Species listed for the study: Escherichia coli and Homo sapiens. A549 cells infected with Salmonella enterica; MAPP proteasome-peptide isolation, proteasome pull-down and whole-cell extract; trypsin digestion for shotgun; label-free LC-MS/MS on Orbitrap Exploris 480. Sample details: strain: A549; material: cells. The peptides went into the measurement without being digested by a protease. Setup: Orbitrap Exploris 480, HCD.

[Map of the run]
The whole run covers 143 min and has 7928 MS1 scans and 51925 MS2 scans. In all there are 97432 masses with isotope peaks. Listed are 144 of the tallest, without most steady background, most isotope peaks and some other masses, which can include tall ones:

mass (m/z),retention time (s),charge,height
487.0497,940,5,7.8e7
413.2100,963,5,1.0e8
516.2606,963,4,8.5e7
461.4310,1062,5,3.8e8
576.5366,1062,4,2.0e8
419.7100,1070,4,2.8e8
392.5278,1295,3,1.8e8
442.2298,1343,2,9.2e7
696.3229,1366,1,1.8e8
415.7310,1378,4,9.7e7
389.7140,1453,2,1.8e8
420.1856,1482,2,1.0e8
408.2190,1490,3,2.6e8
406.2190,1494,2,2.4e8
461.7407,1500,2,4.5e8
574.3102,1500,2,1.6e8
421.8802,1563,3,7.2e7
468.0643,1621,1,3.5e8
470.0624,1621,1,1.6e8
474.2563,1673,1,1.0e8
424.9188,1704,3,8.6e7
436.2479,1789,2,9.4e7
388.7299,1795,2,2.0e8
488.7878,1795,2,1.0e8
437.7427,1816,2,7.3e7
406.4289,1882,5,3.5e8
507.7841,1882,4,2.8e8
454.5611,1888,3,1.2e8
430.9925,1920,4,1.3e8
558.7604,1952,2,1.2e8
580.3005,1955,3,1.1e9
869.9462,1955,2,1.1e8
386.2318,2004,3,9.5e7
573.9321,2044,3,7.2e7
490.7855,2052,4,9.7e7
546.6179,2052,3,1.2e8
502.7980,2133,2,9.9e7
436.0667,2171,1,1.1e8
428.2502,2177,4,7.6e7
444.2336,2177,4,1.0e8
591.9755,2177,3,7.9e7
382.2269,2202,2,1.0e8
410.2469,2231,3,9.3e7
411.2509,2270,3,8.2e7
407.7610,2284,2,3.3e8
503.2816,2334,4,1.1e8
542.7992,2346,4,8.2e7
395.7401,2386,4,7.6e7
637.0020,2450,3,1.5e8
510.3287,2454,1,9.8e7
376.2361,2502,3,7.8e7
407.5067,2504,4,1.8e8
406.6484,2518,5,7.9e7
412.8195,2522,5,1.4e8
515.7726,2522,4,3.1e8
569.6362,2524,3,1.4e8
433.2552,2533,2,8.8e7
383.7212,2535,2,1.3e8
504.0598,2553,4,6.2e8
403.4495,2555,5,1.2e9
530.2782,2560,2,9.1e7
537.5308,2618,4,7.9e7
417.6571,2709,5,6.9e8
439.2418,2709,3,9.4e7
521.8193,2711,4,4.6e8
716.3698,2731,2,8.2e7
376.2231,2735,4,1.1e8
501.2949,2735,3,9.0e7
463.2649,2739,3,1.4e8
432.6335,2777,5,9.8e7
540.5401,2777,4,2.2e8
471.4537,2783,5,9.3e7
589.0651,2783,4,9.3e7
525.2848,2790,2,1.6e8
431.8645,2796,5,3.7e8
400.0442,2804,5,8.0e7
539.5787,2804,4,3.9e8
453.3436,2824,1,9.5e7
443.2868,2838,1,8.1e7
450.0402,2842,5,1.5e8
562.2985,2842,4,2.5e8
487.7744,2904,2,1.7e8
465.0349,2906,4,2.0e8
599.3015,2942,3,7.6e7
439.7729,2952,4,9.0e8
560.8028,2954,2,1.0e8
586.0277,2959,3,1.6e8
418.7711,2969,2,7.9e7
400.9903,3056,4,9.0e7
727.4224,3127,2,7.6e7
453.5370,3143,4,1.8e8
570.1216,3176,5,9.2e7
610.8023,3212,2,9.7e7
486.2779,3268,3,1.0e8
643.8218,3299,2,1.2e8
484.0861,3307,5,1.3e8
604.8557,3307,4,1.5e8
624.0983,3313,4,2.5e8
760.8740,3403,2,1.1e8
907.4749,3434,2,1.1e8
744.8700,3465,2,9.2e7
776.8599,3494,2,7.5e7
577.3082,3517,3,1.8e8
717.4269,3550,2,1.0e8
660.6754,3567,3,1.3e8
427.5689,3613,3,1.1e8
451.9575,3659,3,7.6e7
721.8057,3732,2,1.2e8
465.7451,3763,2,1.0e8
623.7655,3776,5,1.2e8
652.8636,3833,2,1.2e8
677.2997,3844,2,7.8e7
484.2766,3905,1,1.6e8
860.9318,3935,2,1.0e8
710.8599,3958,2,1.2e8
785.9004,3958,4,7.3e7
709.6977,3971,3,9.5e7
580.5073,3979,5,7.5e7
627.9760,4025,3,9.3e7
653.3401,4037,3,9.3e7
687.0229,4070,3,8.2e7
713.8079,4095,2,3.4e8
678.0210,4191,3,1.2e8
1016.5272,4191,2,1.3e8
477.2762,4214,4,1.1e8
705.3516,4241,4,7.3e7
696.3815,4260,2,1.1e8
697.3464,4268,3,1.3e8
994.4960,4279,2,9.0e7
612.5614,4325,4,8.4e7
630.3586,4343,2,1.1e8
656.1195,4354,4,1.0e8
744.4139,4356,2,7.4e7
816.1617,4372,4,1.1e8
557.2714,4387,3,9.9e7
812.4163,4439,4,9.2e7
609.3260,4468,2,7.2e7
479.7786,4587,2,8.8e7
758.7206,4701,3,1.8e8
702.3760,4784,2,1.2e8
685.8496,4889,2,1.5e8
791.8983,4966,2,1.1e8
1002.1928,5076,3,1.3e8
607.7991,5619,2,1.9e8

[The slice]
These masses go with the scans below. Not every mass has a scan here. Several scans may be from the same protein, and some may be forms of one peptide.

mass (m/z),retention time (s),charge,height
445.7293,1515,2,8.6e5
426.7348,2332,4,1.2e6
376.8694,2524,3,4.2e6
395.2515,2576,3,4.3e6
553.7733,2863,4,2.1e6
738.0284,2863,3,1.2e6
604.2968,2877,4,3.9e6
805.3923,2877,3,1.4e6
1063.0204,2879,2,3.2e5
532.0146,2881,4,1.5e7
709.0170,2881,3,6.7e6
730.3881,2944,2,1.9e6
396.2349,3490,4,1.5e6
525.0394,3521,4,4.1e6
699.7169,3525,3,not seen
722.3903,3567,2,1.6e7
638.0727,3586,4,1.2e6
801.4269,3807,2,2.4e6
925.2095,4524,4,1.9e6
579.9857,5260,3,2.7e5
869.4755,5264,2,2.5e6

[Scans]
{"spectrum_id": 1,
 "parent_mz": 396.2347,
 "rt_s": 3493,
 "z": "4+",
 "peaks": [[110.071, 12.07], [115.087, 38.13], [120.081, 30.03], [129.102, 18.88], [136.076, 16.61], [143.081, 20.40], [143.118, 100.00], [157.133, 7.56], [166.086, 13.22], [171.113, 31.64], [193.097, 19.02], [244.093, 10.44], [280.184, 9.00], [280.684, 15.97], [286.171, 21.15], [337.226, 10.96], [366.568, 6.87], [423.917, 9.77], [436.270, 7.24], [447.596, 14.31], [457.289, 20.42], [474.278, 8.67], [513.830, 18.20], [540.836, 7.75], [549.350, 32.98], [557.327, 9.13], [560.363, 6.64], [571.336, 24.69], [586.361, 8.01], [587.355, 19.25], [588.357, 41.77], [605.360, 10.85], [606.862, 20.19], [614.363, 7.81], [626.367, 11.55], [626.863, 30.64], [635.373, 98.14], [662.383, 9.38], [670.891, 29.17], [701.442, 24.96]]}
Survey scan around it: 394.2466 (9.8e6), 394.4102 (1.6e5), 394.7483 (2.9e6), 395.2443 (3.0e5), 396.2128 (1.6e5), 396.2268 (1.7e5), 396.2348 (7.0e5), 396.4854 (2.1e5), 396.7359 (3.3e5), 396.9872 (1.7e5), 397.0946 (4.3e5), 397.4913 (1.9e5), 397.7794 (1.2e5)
Putative IDs:
1. GLAAGDAIAEIRRLR (firm)
Identified fragments: internal AA-CO (115.087) | internal AA (143.081) | a2 (143.118) | b2 (171.113) | internal AGD (244.093) | y9 3+ (366.568) | y11 3+ (423.917) | y12 3+ (447.596) | y7 2+ (457.289) | y8 2+ (513.830) | y9-NH3 2+ (540.836) | y9 2+ (549.350) | y10 2+ (606.862) | y11-H2O 2+ (626.367) | y11-NH3 2+ (626.863) | y11 2+ (635.373) | y12-NH3 2+ (662.383) | y12 2+ (670.891)

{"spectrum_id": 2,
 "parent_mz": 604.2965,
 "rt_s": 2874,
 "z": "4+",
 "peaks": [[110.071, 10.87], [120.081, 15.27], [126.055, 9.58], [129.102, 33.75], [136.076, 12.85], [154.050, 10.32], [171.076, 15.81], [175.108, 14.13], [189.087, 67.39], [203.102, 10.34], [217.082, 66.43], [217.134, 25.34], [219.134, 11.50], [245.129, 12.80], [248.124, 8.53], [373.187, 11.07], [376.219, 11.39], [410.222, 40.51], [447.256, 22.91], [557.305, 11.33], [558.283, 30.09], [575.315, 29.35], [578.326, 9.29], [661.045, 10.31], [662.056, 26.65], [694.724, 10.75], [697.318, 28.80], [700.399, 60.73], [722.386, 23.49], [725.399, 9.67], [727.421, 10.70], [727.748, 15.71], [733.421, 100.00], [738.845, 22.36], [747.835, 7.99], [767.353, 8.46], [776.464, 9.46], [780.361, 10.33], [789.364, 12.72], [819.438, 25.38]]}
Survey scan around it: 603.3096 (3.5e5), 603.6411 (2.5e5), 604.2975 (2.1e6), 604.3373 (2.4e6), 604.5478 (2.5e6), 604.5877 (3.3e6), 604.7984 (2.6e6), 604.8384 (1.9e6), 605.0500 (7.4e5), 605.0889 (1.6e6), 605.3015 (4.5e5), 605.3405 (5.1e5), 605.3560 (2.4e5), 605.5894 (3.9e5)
Putative IDs:
1. TTSKGIHFQDYDTTPFQAKTQ (firm)
Identified fragments: imm. H (110.071) | imm. F (120.081) | imm. Y (136.076) | a2 (175.108) | b2 (203.102) | y2 (248.124) | internal PFQ (373.187) | y3 (376.219) | y7 2+ (410.222) | y4 (447.256) | y5-H2O (557.305) | b10 2+ (558.283) | y5 (575.315) | b12 2+ (697.318) | y6 (722.386) | b7 (725.399) | b13-H2O 2+ (738.845) | b14-H2O 2+ (789.364) | y7 (819.438)

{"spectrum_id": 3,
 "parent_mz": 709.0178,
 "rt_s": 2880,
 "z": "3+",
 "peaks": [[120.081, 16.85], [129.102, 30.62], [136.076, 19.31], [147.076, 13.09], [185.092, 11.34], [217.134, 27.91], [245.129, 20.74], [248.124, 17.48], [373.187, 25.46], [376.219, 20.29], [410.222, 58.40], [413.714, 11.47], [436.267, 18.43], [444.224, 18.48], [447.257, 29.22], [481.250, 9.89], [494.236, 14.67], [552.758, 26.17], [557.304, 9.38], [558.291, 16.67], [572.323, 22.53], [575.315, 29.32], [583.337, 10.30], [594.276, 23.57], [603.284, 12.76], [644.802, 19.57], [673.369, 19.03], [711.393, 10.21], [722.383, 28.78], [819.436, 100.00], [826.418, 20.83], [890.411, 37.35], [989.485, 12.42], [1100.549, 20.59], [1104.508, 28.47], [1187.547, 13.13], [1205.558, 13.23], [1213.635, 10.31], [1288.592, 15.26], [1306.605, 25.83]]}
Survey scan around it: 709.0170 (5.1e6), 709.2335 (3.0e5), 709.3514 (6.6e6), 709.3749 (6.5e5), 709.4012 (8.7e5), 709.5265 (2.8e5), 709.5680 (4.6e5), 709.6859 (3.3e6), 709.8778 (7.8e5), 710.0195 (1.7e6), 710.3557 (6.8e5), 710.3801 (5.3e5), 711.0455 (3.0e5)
Relative to scan 2, the neutral mass is about 289.13 Da lighter. The peaks in common include scan 2's y2, y3, y4, y5, y6, y7 and y7 2+. Shifted by that mass, divided by the ion's charge: that scan's b7 to 436.267 (b4 here), b10 2+ to 413.714 (b7 2+ here), b12 2+ to 552.758 (b9 2+ here).
Putative IDs:
1. KGIHFQDYDTTPFQAKTQ (firm)
Identified fragments: imm. F (120.081) | imm. Y (136.076) | y1 (147.076) | internal PF-CO (217.134) | internal PF (245.129) | y2 (248.124) | internal PFQ (373.187) | y3 (376.219) | y7 2+ (410.222) | b7 2+ (413.714) | b4 (436.267) | internal PFQA (444.224) | y4 (447.257) | b9 2+ (552.758) | y5-H2O (557.304) | y5-NH3 (558.291) | internal PFQAK (572.323) | y5 (575.315) | b5 (583.337) | b10-H2O 2+ (594.276) | b10 2+ (603.284) | b11-H2O 2+ (644.802) | internal PFQAKT (673.369) | b6 (711.393) | y6 (722.383) | y7 (819.436) | b7 (826.418) | b8 (989.485) | b9 (1104.508) | b10-H2O (1187.547) | b10 (1205.558) | b11-H2O (1288.592) | b11 (1306.605)

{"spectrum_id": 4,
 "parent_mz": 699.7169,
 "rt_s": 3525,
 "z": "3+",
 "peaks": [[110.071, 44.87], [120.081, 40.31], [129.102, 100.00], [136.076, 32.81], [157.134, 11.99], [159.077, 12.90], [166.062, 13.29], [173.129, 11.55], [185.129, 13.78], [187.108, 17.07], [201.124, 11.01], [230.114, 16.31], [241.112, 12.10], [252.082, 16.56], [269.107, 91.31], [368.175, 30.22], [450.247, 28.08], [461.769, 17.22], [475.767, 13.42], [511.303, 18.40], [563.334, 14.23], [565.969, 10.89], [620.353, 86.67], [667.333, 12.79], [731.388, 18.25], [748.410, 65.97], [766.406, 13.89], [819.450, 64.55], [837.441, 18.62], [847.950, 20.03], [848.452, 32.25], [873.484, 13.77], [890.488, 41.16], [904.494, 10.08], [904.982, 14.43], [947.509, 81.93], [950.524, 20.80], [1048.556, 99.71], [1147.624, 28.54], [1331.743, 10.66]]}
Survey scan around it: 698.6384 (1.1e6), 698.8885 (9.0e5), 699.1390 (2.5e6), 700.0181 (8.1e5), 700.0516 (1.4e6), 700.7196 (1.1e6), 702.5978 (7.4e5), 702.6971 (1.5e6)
Putative IDs:
1. MHVNGKVALVTGAAQGIGRAF (firm)
Identified fragments: imm. H (110.071) | imm. F (120.081) | internal AL-CO (157.134) | internal TG (159.077) | internal VT-CO (173.129) | internal AL (185.129) | internal VT (201.124) | internal TGA (230.114) | a2 (241.112) | b2 (269.107) | b3 (368.175) | y4 (450.247) | b9 2+ (475.767) | y5 (563.334) | y6 (620.353) | b6 (667.333) | y7-NH3 (731.388) | y7 (748.410) | b7 (766.406) | y8 (819.450) | b8 (837.441) | y9 (890.488) | y10 (947.509) | b9 (950.524) | y11 (1048.556) | y12 (1147.624) | y14 (1331.743)

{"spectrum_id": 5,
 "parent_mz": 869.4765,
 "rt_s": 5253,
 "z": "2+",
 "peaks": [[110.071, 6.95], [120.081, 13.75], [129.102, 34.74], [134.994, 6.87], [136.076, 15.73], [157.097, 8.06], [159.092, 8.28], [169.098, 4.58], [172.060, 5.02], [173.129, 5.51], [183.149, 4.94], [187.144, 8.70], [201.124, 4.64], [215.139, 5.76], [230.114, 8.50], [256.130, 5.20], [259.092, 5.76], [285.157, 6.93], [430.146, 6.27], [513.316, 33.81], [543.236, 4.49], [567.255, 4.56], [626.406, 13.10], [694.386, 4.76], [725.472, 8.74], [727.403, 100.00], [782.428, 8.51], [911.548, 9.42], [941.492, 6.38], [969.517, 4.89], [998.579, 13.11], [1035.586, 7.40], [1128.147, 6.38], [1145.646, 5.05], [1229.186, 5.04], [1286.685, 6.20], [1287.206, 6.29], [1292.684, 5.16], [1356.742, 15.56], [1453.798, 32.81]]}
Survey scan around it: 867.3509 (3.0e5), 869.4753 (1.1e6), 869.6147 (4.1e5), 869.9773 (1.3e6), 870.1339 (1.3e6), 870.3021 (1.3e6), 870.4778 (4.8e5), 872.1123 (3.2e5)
Putative IDs:
1. GVQPPNFSWVLPGRLA (firm)
Identified fragments: imm. F (120.081) | a2 (129.102) | b2 (157.097) | imm. W (159.092) | b3 (285.157) | y5 (513.316) | y6 (626.406) | y7 (725.472) | y13 2+ (727.403) | y14-H2O 2+ (782.428) | y8 (911.548) | y9 (998.579) | y10 (1145.646) | y12 (1356.742) | y13 (1453.798)

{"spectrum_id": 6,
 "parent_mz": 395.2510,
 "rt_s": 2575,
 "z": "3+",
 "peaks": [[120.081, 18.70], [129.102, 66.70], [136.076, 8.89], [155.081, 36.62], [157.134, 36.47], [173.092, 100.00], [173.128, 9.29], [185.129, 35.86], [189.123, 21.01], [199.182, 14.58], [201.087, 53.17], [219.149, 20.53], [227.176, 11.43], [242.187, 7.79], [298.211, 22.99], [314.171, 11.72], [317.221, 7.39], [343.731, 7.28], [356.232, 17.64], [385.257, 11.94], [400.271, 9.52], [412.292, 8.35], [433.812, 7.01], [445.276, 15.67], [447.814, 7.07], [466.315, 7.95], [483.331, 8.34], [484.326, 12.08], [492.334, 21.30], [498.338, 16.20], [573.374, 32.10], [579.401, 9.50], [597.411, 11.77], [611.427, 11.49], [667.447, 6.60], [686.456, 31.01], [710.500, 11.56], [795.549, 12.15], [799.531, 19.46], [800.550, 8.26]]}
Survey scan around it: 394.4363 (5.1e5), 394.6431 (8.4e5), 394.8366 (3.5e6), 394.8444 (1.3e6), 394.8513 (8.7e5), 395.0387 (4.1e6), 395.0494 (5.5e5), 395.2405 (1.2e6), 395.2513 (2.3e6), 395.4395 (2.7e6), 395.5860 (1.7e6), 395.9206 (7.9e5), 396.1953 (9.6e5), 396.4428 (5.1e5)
Putative IDs:
1. AEALLLKGAKVA (firm)
Identified fragments: internal AL-CO (157.134) | a2 (173.092) | internal AL (185.129) | y2 (189.123) | internal LL-CO (199.182) | b2 (201.087) | internal LL (227.176) | internal LK (242.187) | internal ALL (298.211) | internal EAL (314.171) | y3 (317.221) | y7 2+ (343.731) | internal GAKV (356.232) | internal KGAK (385.257) | y8 2+ (400.271) | internal LLKG (412.292) | y5 (445.276) | y10 2+ (492.334) | y6 (573.374) | y7 (686.456) | y8 (799.531)

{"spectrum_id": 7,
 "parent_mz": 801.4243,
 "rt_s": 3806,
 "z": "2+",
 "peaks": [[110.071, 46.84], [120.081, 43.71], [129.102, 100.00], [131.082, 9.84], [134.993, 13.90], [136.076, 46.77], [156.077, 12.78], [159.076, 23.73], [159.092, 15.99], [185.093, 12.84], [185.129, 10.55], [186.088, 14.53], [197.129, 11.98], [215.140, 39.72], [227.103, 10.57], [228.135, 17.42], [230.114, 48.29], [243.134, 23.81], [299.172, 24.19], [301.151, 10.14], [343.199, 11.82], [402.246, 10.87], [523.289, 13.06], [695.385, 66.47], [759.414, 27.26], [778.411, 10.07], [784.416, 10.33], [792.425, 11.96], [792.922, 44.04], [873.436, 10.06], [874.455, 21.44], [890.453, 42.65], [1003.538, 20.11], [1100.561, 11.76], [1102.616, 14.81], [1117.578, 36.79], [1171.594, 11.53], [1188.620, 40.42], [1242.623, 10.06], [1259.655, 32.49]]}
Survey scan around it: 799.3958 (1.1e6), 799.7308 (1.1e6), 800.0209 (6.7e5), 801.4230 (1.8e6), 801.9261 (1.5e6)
Putative IDs:
1. SAALAANLMNSGVRLN (firm)
Identified fragments: a2 (131.082) | b2 (159.076) | internal AL (185.129) | internal AN (186.088) | y2-H2O (228.135) | b3 (230.114) | internal ANL (299.172) | b4 (343.199) | y3 (402.246) | y7 (759.414) | prec-H2O 2+ (792.425) | y8 (890.453) | y9 (1003.538) | y10-NH3 (1100.561) | y10 (1117.578) | y11-NH3 (1171.594) | y11 (1188.620) | y12-NH3 (1242.623) | y12 (1259.655)

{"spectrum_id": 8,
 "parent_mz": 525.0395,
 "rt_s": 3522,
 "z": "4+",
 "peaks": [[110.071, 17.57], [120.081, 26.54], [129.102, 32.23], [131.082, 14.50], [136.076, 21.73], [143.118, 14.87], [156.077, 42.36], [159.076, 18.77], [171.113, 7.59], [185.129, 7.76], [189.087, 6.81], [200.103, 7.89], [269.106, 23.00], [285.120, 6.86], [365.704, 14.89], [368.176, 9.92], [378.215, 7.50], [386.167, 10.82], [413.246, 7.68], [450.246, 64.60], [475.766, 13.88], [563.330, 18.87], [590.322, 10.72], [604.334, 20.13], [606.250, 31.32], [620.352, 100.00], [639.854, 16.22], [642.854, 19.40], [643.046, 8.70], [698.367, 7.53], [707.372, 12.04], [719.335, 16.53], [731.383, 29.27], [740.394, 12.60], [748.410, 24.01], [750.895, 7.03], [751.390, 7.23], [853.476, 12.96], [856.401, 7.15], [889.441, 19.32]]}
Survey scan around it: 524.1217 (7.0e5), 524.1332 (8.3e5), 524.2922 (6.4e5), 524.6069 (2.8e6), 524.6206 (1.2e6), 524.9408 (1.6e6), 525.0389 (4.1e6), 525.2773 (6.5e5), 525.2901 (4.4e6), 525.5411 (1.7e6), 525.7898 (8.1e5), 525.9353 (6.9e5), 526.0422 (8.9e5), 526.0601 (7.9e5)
The same neutral mass as scan 4, at another charge and at about the same time. Shared peaks include that scan's b2, b3, b9 2+, y4, y5, y6 and y7.
Putative IDs:
1. MHVNGKVALVTGAAQGIGRAF (good)
Identified fragments: imm. H (110.071) | imm. F (120.081) | internal TG-CO (131.082) | internal VA-CO (143.118) | internal TG (159.076) | internal VA (171.113) | internal AL (185.129) | internal AQ (200.103) | b2 (269.106) | b3 (368.176) | y4 (450.246) | b9 2+ (475.766) | y5 (563.330) | b12 2+ (604.334) | y6 (620.352) | b13 2+ (639.854) | y7-NH3 (731.383) | y7 (748.410)

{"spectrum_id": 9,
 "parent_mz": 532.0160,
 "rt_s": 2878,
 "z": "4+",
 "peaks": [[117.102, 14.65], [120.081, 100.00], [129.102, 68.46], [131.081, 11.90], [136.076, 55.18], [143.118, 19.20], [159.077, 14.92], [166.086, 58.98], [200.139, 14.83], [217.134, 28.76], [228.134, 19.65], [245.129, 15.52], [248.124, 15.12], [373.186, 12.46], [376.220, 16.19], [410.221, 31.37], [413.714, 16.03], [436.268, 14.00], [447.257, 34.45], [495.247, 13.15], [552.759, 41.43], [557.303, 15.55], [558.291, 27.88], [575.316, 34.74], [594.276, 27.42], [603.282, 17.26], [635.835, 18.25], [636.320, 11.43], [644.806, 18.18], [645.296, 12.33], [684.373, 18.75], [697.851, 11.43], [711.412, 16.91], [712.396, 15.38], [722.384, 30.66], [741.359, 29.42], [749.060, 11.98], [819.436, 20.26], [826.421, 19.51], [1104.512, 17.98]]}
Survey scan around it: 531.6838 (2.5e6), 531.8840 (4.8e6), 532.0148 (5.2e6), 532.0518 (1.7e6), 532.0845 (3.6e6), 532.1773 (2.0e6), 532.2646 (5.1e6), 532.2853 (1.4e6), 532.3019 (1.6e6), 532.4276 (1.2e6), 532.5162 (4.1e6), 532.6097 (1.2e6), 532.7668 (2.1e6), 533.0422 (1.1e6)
Same neutral mass as scan 3, at another charge and at about the same time. The peaks in common include that scan's b10 2+, y2, y3, y4, y5, y6, y7 and y7 2+.
Putative IDs:
1. KGIHFQDYDTTPFQAKTQ (firm)
Identified fragments: imm. F (120.081) | imm. Y (136.076) | internal AK (200.139) | internal PF-CO (217.134) | internal PF (245.129) | y2 (248.124) | internal PFQ (373.186) | y3 (376.220) | y7 2+ (410.221) | b7 2+ (413.714) | b4 (436.268) | y4 (447.257) | b8 2+ (495.247) | b9 2+ (552.759) | y5-H2O (557.303) | y5-NH3 (558.291) | y5 (575.316) | b10-H2O 2+ (594.276) | b10 2+ (603.282) | b11-H2O 2+ (644.806) | b11-NH3 2+ (645.296) | y6 (722.384) | y7 (819.436) | b7 (826.421) | b9 (1104.512)

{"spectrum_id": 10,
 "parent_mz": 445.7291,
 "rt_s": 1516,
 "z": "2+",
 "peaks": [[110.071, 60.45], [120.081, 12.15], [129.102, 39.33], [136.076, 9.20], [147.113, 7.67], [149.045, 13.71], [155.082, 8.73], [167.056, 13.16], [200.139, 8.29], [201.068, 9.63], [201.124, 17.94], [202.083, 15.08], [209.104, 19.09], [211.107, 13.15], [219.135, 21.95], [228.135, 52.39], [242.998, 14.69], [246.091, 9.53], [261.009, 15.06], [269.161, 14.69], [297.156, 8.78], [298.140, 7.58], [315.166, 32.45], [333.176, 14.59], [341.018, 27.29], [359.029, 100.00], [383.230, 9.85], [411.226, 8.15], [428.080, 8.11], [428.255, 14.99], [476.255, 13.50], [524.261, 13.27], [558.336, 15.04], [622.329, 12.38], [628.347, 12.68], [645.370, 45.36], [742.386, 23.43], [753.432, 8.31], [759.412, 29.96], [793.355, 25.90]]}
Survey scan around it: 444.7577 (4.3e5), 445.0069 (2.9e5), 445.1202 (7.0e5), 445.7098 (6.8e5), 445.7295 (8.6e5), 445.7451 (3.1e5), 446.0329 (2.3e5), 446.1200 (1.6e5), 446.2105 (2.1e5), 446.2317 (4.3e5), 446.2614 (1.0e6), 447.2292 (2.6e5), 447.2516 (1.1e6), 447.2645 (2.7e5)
Putative IDs:
1. MNSGVRLN (good)
Identified fragments: y2-H2O (228.135) | b2 (246.091) | y5 (558.336) | y6-NH3 (628.347) | y6 (645.370) | y7-NH3 (742.386) | y7 (759.412)

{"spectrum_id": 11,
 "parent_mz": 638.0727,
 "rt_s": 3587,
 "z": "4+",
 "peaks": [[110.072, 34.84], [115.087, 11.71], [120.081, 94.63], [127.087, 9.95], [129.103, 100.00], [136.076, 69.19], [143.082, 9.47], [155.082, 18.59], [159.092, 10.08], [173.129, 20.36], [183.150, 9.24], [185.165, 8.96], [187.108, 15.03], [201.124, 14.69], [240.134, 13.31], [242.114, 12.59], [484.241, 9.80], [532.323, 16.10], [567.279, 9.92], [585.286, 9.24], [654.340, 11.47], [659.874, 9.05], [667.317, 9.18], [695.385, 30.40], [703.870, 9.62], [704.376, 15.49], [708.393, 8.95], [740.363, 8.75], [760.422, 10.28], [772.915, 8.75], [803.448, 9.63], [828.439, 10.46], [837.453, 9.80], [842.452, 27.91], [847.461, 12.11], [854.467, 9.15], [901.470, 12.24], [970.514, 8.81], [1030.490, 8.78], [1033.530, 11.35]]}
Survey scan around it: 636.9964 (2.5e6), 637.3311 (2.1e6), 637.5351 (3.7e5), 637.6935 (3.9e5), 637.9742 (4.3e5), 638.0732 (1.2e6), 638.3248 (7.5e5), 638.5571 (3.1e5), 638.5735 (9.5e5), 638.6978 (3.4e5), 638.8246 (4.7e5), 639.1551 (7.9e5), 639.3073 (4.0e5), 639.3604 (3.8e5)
Putative IDs:
1. PGSIETYEQEKAVFQFYQRTK (firm)
Identified fragments: imm. F (120.081) | a2 (127.087) | y1-H2O (129.103) | imm. Y (136.076) | b2 (155.082) | internal SI-CO (173.129) | internal SI (201.124) | b3 (242.114) | b5 (484.241) | y4 (532.323) | b6-H2O (567.279) | b6 (585.286) | b12 2+ (667.317) | y5 (695.385) | y11 2+ (708.393) | y12 2+ (772.915) | y13-NH3 2+ (828.439) | y6 (842.452) | y14 2+ (901.470) | y7 (970.514) | y16 2+ (1033.530)

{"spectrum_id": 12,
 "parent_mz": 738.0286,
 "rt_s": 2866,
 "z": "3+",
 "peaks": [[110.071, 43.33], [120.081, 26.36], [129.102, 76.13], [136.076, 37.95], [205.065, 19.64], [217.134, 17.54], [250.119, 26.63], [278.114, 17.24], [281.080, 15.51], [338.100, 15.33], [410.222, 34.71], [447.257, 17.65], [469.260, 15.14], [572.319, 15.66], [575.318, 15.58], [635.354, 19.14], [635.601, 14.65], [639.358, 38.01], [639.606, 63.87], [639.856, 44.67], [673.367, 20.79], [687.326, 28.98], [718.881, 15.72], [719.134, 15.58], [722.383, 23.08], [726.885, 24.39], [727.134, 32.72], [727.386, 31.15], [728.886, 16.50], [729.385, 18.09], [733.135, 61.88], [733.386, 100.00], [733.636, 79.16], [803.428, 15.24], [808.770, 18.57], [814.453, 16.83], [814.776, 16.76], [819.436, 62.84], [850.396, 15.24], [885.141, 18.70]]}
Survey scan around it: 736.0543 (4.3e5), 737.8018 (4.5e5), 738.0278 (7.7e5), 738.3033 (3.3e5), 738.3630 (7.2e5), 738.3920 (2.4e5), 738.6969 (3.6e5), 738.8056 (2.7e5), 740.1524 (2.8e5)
Relative to scan 9, the neutral mass is about 87.03 Da heavier. Recurring here: that scan's y4, y5, y6, y7 and y7 2+.
Putative IDs:
1. SKGIHFQDYDTTPFQAKTQ (tentative)
Identified fragments: imm. H (110.071) | imm. F (120.081) | imm. Y (136.076) | y7 2+ (410.222) | y4 (447.257) | internal PFQAK (572.319) | y5 (575.318) | internal PFQAKT (673.367) | y6 (722.383) | y7 (819.436)

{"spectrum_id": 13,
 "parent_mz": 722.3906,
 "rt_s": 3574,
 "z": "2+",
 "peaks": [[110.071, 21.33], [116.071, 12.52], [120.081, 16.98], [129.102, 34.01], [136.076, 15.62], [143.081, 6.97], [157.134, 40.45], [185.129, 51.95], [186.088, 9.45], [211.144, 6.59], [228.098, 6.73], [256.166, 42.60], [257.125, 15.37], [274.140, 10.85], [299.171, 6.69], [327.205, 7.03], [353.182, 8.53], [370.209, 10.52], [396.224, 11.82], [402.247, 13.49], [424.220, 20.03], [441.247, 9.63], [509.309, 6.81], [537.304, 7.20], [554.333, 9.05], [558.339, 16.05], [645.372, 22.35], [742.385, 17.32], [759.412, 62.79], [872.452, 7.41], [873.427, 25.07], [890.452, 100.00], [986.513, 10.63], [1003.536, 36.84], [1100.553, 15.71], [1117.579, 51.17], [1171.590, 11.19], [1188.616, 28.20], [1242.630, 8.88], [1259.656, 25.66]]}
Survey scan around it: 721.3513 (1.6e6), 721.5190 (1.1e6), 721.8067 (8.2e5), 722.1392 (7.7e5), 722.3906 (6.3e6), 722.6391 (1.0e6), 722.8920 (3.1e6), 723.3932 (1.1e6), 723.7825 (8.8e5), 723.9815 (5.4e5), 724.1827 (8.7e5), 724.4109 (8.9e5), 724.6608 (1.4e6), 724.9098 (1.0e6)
Relative to scan 7, this peptide measures about 158.07 Da lighter. Recurring here: that scan's y3, y7, y8, y9, y10, y11 and y12. Shifted by that mass: that scan's b4 to 185.129 (b2 here).
Putative IDs:
1. ALAANLMNSGVRLN (firm)
Identified fragments: internal AA (143.081) | a2 (157.134) | b2 (185.129) | internal AN (186.088) | b3 (256.166) | internal AAN (257.125) | internal ANL (299.171) | b4 (327.205) | internal LAAN (370.209) | y3 (402.247) | b5-NH3 (424.220) | b5 (441.247) | b6-NH3 (537.304) | b6 (554.333) | y5 (558.339) | y6 (645.372) | y7-NH3 (742.385) | y7 (759.412) | y8-NH3 (873.427) | y8 (890.452) | y9-NH3 (986.513) | y9 (1003.536) | y10-NH3 (1100.553) | y10 (1117.579) | y11-NH3 (1171.590) | y11 (1188.616) | y12-NH3 (1242.630) | y12 (1259.656)

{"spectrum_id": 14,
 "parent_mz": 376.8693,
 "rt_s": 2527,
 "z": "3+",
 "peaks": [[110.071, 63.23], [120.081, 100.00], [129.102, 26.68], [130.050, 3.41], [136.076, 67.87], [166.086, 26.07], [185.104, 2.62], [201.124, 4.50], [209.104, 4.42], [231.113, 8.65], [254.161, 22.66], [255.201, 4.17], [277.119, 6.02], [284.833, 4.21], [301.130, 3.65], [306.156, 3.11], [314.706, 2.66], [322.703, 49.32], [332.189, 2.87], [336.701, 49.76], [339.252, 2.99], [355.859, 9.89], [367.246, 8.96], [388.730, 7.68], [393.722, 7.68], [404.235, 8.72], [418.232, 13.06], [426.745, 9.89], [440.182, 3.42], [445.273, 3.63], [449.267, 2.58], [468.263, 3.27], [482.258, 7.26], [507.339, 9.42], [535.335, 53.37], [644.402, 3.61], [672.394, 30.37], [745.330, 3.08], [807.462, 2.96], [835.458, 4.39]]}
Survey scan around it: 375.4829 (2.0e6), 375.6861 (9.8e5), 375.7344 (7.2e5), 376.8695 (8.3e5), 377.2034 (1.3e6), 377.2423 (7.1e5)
Putative IDs:
1. PRLPAHYQF (firm)
Identified fragments: imm. H (110.071) | imm. F (120.081) | imm. Y (136.076) | y1 (166.086) | internal AH (209.104) | b2 (254.161) | y2-NH3 (277.119) | internal HY (301.130) | internal PAH (306.156) | b6 2+ (336.701) | a3 (339.252) | b3 (367.246) | b7 2+ (418.232) | y3-NH3 (440.182) | b8 2+ (482.258) | a5 (507.339) | b5 (535.335) | a6 (644.402) | b6 (672.394) | y6-NH3 (745.330) | a7 (807.462) | b7 (835.458)

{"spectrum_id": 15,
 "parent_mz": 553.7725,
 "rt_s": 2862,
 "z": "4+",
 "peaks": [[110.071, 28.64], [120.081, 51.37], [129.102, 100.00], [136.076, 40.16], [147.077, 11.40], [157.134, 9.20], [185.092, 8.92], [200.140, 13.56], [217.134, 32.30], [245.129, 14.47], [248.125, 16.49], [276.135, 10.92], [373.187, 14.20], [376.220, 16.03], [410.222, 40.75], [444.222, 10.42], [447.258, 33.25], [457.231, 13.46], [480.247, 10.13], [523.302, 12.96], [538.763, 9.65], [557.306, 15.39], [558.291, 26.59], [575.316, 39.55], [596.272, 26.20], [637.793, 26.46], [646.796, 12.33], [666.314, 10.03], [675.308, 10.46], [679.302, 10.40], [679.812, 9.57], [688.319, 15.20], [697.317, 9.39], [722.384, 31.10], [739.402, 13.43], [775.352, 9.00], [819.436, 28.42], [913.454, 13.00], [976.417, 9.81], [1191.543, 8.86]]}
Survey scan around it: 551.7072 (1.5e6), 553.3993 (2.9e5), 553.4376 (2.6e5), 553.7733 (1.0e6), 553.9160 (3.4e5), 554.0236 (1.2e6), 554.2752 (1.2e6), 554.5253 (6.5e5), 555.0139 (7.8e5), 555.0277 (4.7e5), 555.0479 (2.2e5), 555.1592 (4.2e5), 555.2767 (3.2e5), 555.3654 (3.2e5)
Against scan 9, this peptide measures about 87.03 Da heavier. Shared peaks include scan 9's y2, y3, y4, y5, y6, y7 and y7 2+. Moved by the same mass, divided by the ion's charge: that scan's b4 to 523.302 (b5 here), b7 to 913.454 (b8 here), b7 2+ to 457.231 (b8 2+ here), b8 2+ to 538.763 (b9 2+ here), b9 to 1191.543 (b10 here).
Putative IDs:
1. SKGIHFQDYDTTPFQAKTQ (firm)
Identified fragments: imm. H (110.071) | imm. F (120.081) | imm. Y (136.076) | y1 (147.077) | internal AK (200.140) | internal PF-CO (217.134) | internal PF (245.129) | y2 (248.125) | internal FQ (276.135) | internal PFQ (373.187) | y3 (376.220) | y7 2+ (410.222) | internal PFQA (444.222) | y4 (447.258) | b8 2+ (457.231) | b5 (523.302) | b9 2+ (538.763) | y5-H2O (557.306) | y5-NH3 (558.291) | y5 (575.316) | b10 2+ (596.272) | b11-H2O 2+ (637.793) | b11 2+ (646.796) | y17 3+ (666.314) | b12-H2O 2+ (688.319) | y6 (722.384) | y7 (819.436) | b8 (913.454) | b10 (1191.543)

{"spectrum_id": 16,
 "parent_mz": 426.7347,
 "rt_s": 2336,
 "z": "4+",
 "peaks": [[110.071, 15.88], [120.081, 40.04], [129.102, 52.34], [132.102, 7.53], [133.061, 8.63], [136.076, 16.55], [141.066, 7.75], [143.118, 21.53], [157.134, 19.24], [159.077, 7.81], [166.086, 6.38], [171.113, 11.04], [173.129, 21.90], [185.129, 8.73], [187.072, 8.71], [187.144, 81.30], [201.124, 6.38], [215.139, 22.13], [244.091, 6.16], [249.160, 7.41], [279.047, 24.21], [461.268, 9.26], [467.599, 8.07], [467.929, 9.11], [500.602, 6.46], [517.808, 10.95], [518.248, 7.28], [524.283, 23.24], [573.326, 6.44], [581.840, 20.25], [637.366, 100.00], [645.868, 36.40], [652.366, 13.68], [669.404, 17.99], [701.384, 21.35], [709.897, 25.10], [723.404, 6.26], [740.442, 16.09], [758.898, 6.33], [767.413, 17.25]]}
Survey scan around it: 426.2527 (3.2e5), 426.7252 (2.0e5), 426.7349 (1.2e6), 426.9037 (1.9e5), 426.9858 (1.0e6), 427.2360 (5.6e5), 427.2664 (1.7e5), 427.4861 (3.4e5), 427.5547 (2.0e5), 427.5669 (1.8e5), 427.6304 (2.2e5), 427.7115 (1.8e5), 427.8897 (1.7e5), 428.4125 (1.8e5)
Putative IDs:
1. VADQQQLRDTFRKV (good)
Identified fragments: imm. F (120.081) | a2 (143.118) | internal AD-CO (159.077) | b2 (171.113) | internal AD (187.072) | internal DQ (244.091) | y7 2+ (461.268) | y8 2+ (517.808) | y9-NH3 2+ (573.326) | y9 2+ (581.840) | y10 2+ (645.868) | y11-NH3 2+ (701.384) | y11 2+ (709.897) | y12-NH3 2+ (758.898) | y12 2+ (767.413)

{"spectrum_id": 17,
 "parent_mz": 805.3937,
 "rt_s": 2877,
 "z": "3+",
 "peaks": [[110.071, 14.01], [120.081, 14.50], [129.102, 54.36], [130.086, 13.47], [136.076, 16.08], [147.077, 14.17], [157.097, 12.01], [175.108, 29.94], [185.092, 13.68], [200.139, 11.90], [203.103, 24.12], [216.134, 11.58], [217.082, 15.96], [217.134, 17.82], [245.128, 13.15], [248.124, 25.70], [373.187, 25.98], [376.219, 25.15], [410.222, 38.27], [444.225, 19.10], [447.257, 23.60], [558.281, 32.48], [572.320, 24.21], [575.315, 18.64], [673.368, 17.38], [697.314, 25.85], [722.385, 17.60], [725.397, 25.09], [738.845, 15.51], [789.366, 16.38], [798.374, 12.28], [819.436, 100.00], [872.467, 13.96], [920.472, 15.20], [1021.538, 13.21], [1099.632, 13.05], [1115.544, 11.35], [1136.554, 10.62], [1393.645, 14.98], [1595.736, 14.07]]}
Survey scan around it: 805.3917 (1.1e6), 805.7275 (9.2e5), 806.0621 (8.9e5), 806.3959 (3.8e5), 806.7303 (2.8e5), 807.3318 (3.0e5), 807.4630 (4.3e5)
The same neutral mass as scan 2, in a different charge state and at about the same time. Recurring here: scan 2's b12 2+, y2, y3, y4, y5, y6, y7 and y7 2+.
Putative IDs:
1. TTSKGIHFQDYDTTPFQAKTQ (firm)
Identified fragments: imm. H (110.071) | imm. F (120.081) | imm. Y (136.076) | y1 (147.077) | a2 (175.108) | b2-H2O (185.092) | internal AK (200.139) | b2 (203.103) | internal SK (216.134) | internal DT (217.082) | internal PF-CO (217.134) | internal PF (245.128) | y2 (248.124) | internal PFQ (373.187) | y3 (376.219) | y7 2+ (410.222) | internal PFQA (444.225) | y4 (447.257) | b10 2+ (558.281) | internal PFQAK (572.320) | y5 (575.315) | internal PFQAKT (673.368) | b12 2+ (697.314) | y6 (722.385) | b7 (725.397) | b13-H2O 2+ (738.845) | b14-H2O 2+ (789.366) | b14 2+ (798.374) | y7 (819.436) | b8 (872.467) | y8 (920.472) | y9 (1021.538) | b10 (1115.544) | y10 (1136.554) | b12 (1393.645) | b14 (1595.736)

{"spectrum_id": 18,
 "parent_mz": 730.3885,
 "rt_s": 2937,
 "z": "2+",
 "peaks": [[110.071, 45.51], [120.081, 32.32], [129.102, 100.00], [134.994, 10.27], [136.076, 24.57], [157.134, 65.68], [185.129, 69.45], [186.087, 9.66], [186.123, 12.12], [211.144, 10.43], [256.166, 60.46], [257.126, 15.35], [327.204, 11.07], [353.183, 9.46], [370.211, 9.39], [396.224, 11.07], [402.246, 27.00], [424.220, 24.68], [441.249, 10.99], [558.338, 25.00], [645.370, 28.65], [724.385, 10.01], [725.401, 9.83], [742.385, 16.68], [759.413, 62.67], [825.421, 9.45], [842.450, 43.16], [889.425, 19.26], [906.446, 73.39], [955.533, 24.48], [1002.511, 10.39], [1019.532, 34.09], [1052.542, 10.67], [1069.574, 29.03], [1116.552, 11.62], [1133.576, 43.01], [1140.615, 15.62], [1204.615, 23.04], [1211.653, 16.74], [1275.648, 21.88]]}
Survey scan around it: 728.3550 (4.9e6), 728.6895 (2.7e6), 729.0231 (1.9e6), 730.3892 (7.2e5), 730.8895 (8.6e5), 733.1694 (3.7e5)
Against scan 13, the neutral mass is about 16.00 Da heavier. Shared peaks include that scan's b2, b3, b4, b5, y3, y5, y6 and y7. Moved by the same mass: scan 13's y8 to 906.446, y9 to 1019.532, y10 to 1133.576, y11 to 1204.615, y12 to 1275.648.
Putative IDs:
1. ALAANLM(ox)NSGVRLN (firm)
Identified fragments: a2 (157.134) | b2 (185.129) | internal AN (186.087) | b3 (256.166) | internal AAN (257.126) | b4 (327.204) | internal LAAN (370.211) | y3 (402.246) | b5-NH3 (424.220) | b5 (441.249) | y5 (558.338) | y6 (645.370) | y7-NH3 (742.385) | y7 (759.413) | y8-CH4SO (842.450) | y8-NH3 (889.425) | y8 (906.446) | y9-CH4SO (955.533) | y9-NH3 (1002.511) | y9 (1019.532) | y10-CH4SO (1069.574) | y10-NH3 (1116.552) | y10 (1133.576) | y11-CH4SO (1140.615) | y11 (1204.615) | y12-CH4SO (1211.653) | y12 (1275.648)

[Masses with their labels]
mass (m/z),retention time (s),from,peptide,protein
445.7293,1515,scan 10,MNSGVRLN,HPGD
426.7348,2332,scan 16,VADQQQLRDTFRKV,HPGD
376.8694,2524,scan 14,PRLPAHYQF,DUSP23
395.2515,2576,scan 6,AEALLLKGAKVA,HPGD
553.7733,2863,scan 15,SKGIHFQDYDTTPFQAKTQ,HPGD
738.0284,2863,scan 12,SKGIHFQDYDTTPFQAKTQ (uncertain),"HPGD, if the peptide is right"
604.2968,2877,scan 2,TTSKGIHFQDYDTTPFQAKTQ,HPGD
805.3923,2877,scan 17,TTSKGIHFQDYDTTPFQAKTQ,HPGD
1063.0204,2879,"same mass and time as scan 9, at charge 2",KGIHFQDYDTTPFQAKTQ,HPGD
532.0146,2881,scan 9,KGIHFQDYDTTPFQAKTQ,HPGD
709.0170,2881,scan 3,KGIHFQDYDTTPFQAKTQ,HPGD
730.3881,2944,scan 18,ALAANLM(ox)NSGVRLN,HPGD
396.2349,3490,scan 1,GLAAGDAIAEIRRLR,DUSP23
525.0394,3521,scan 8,MHVNGKVALVTGAAQGIGRAF,HPGD
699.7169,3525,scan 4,MHVNGKVALVTGAAQGIGRAF,HPGD
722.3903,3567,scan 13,ALAANLMNSGVRLN,HPGD
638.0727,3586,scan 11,PGSIETYEQEKAVFQFYQRTK,DUSP23
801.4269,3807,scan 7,SAALAANLMNSGVRLN,HPGD
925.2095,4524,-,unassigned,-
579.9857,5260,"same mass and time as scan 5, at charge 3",GVQPPNFSWVLPGRLA,DUSP23
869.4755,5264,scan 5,GVQPPNFSWVLPGRLA,DUSP23

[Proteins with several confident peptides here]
- Scans 1, 5, 11 and 14: 4 peptides of Dual specificity protein phosphatase 23 (DUSP23, Q9BVJ7). These scans cover residues 2-17, 22-30 and 115-150 of its 150 residues.
- Scans 2, 3, 4, 6, 7, 8, 9, 10, 13, 15, 16, 17 and 18: 9 peptides of 15-hydroxyprostaglandin dehydrogenase [NAD(+)] (HPGD, P15428). These scans cover residues 1-33, 65-78, 164-179 and 246-266 of its 266 residues. Scan 12 may belong here too.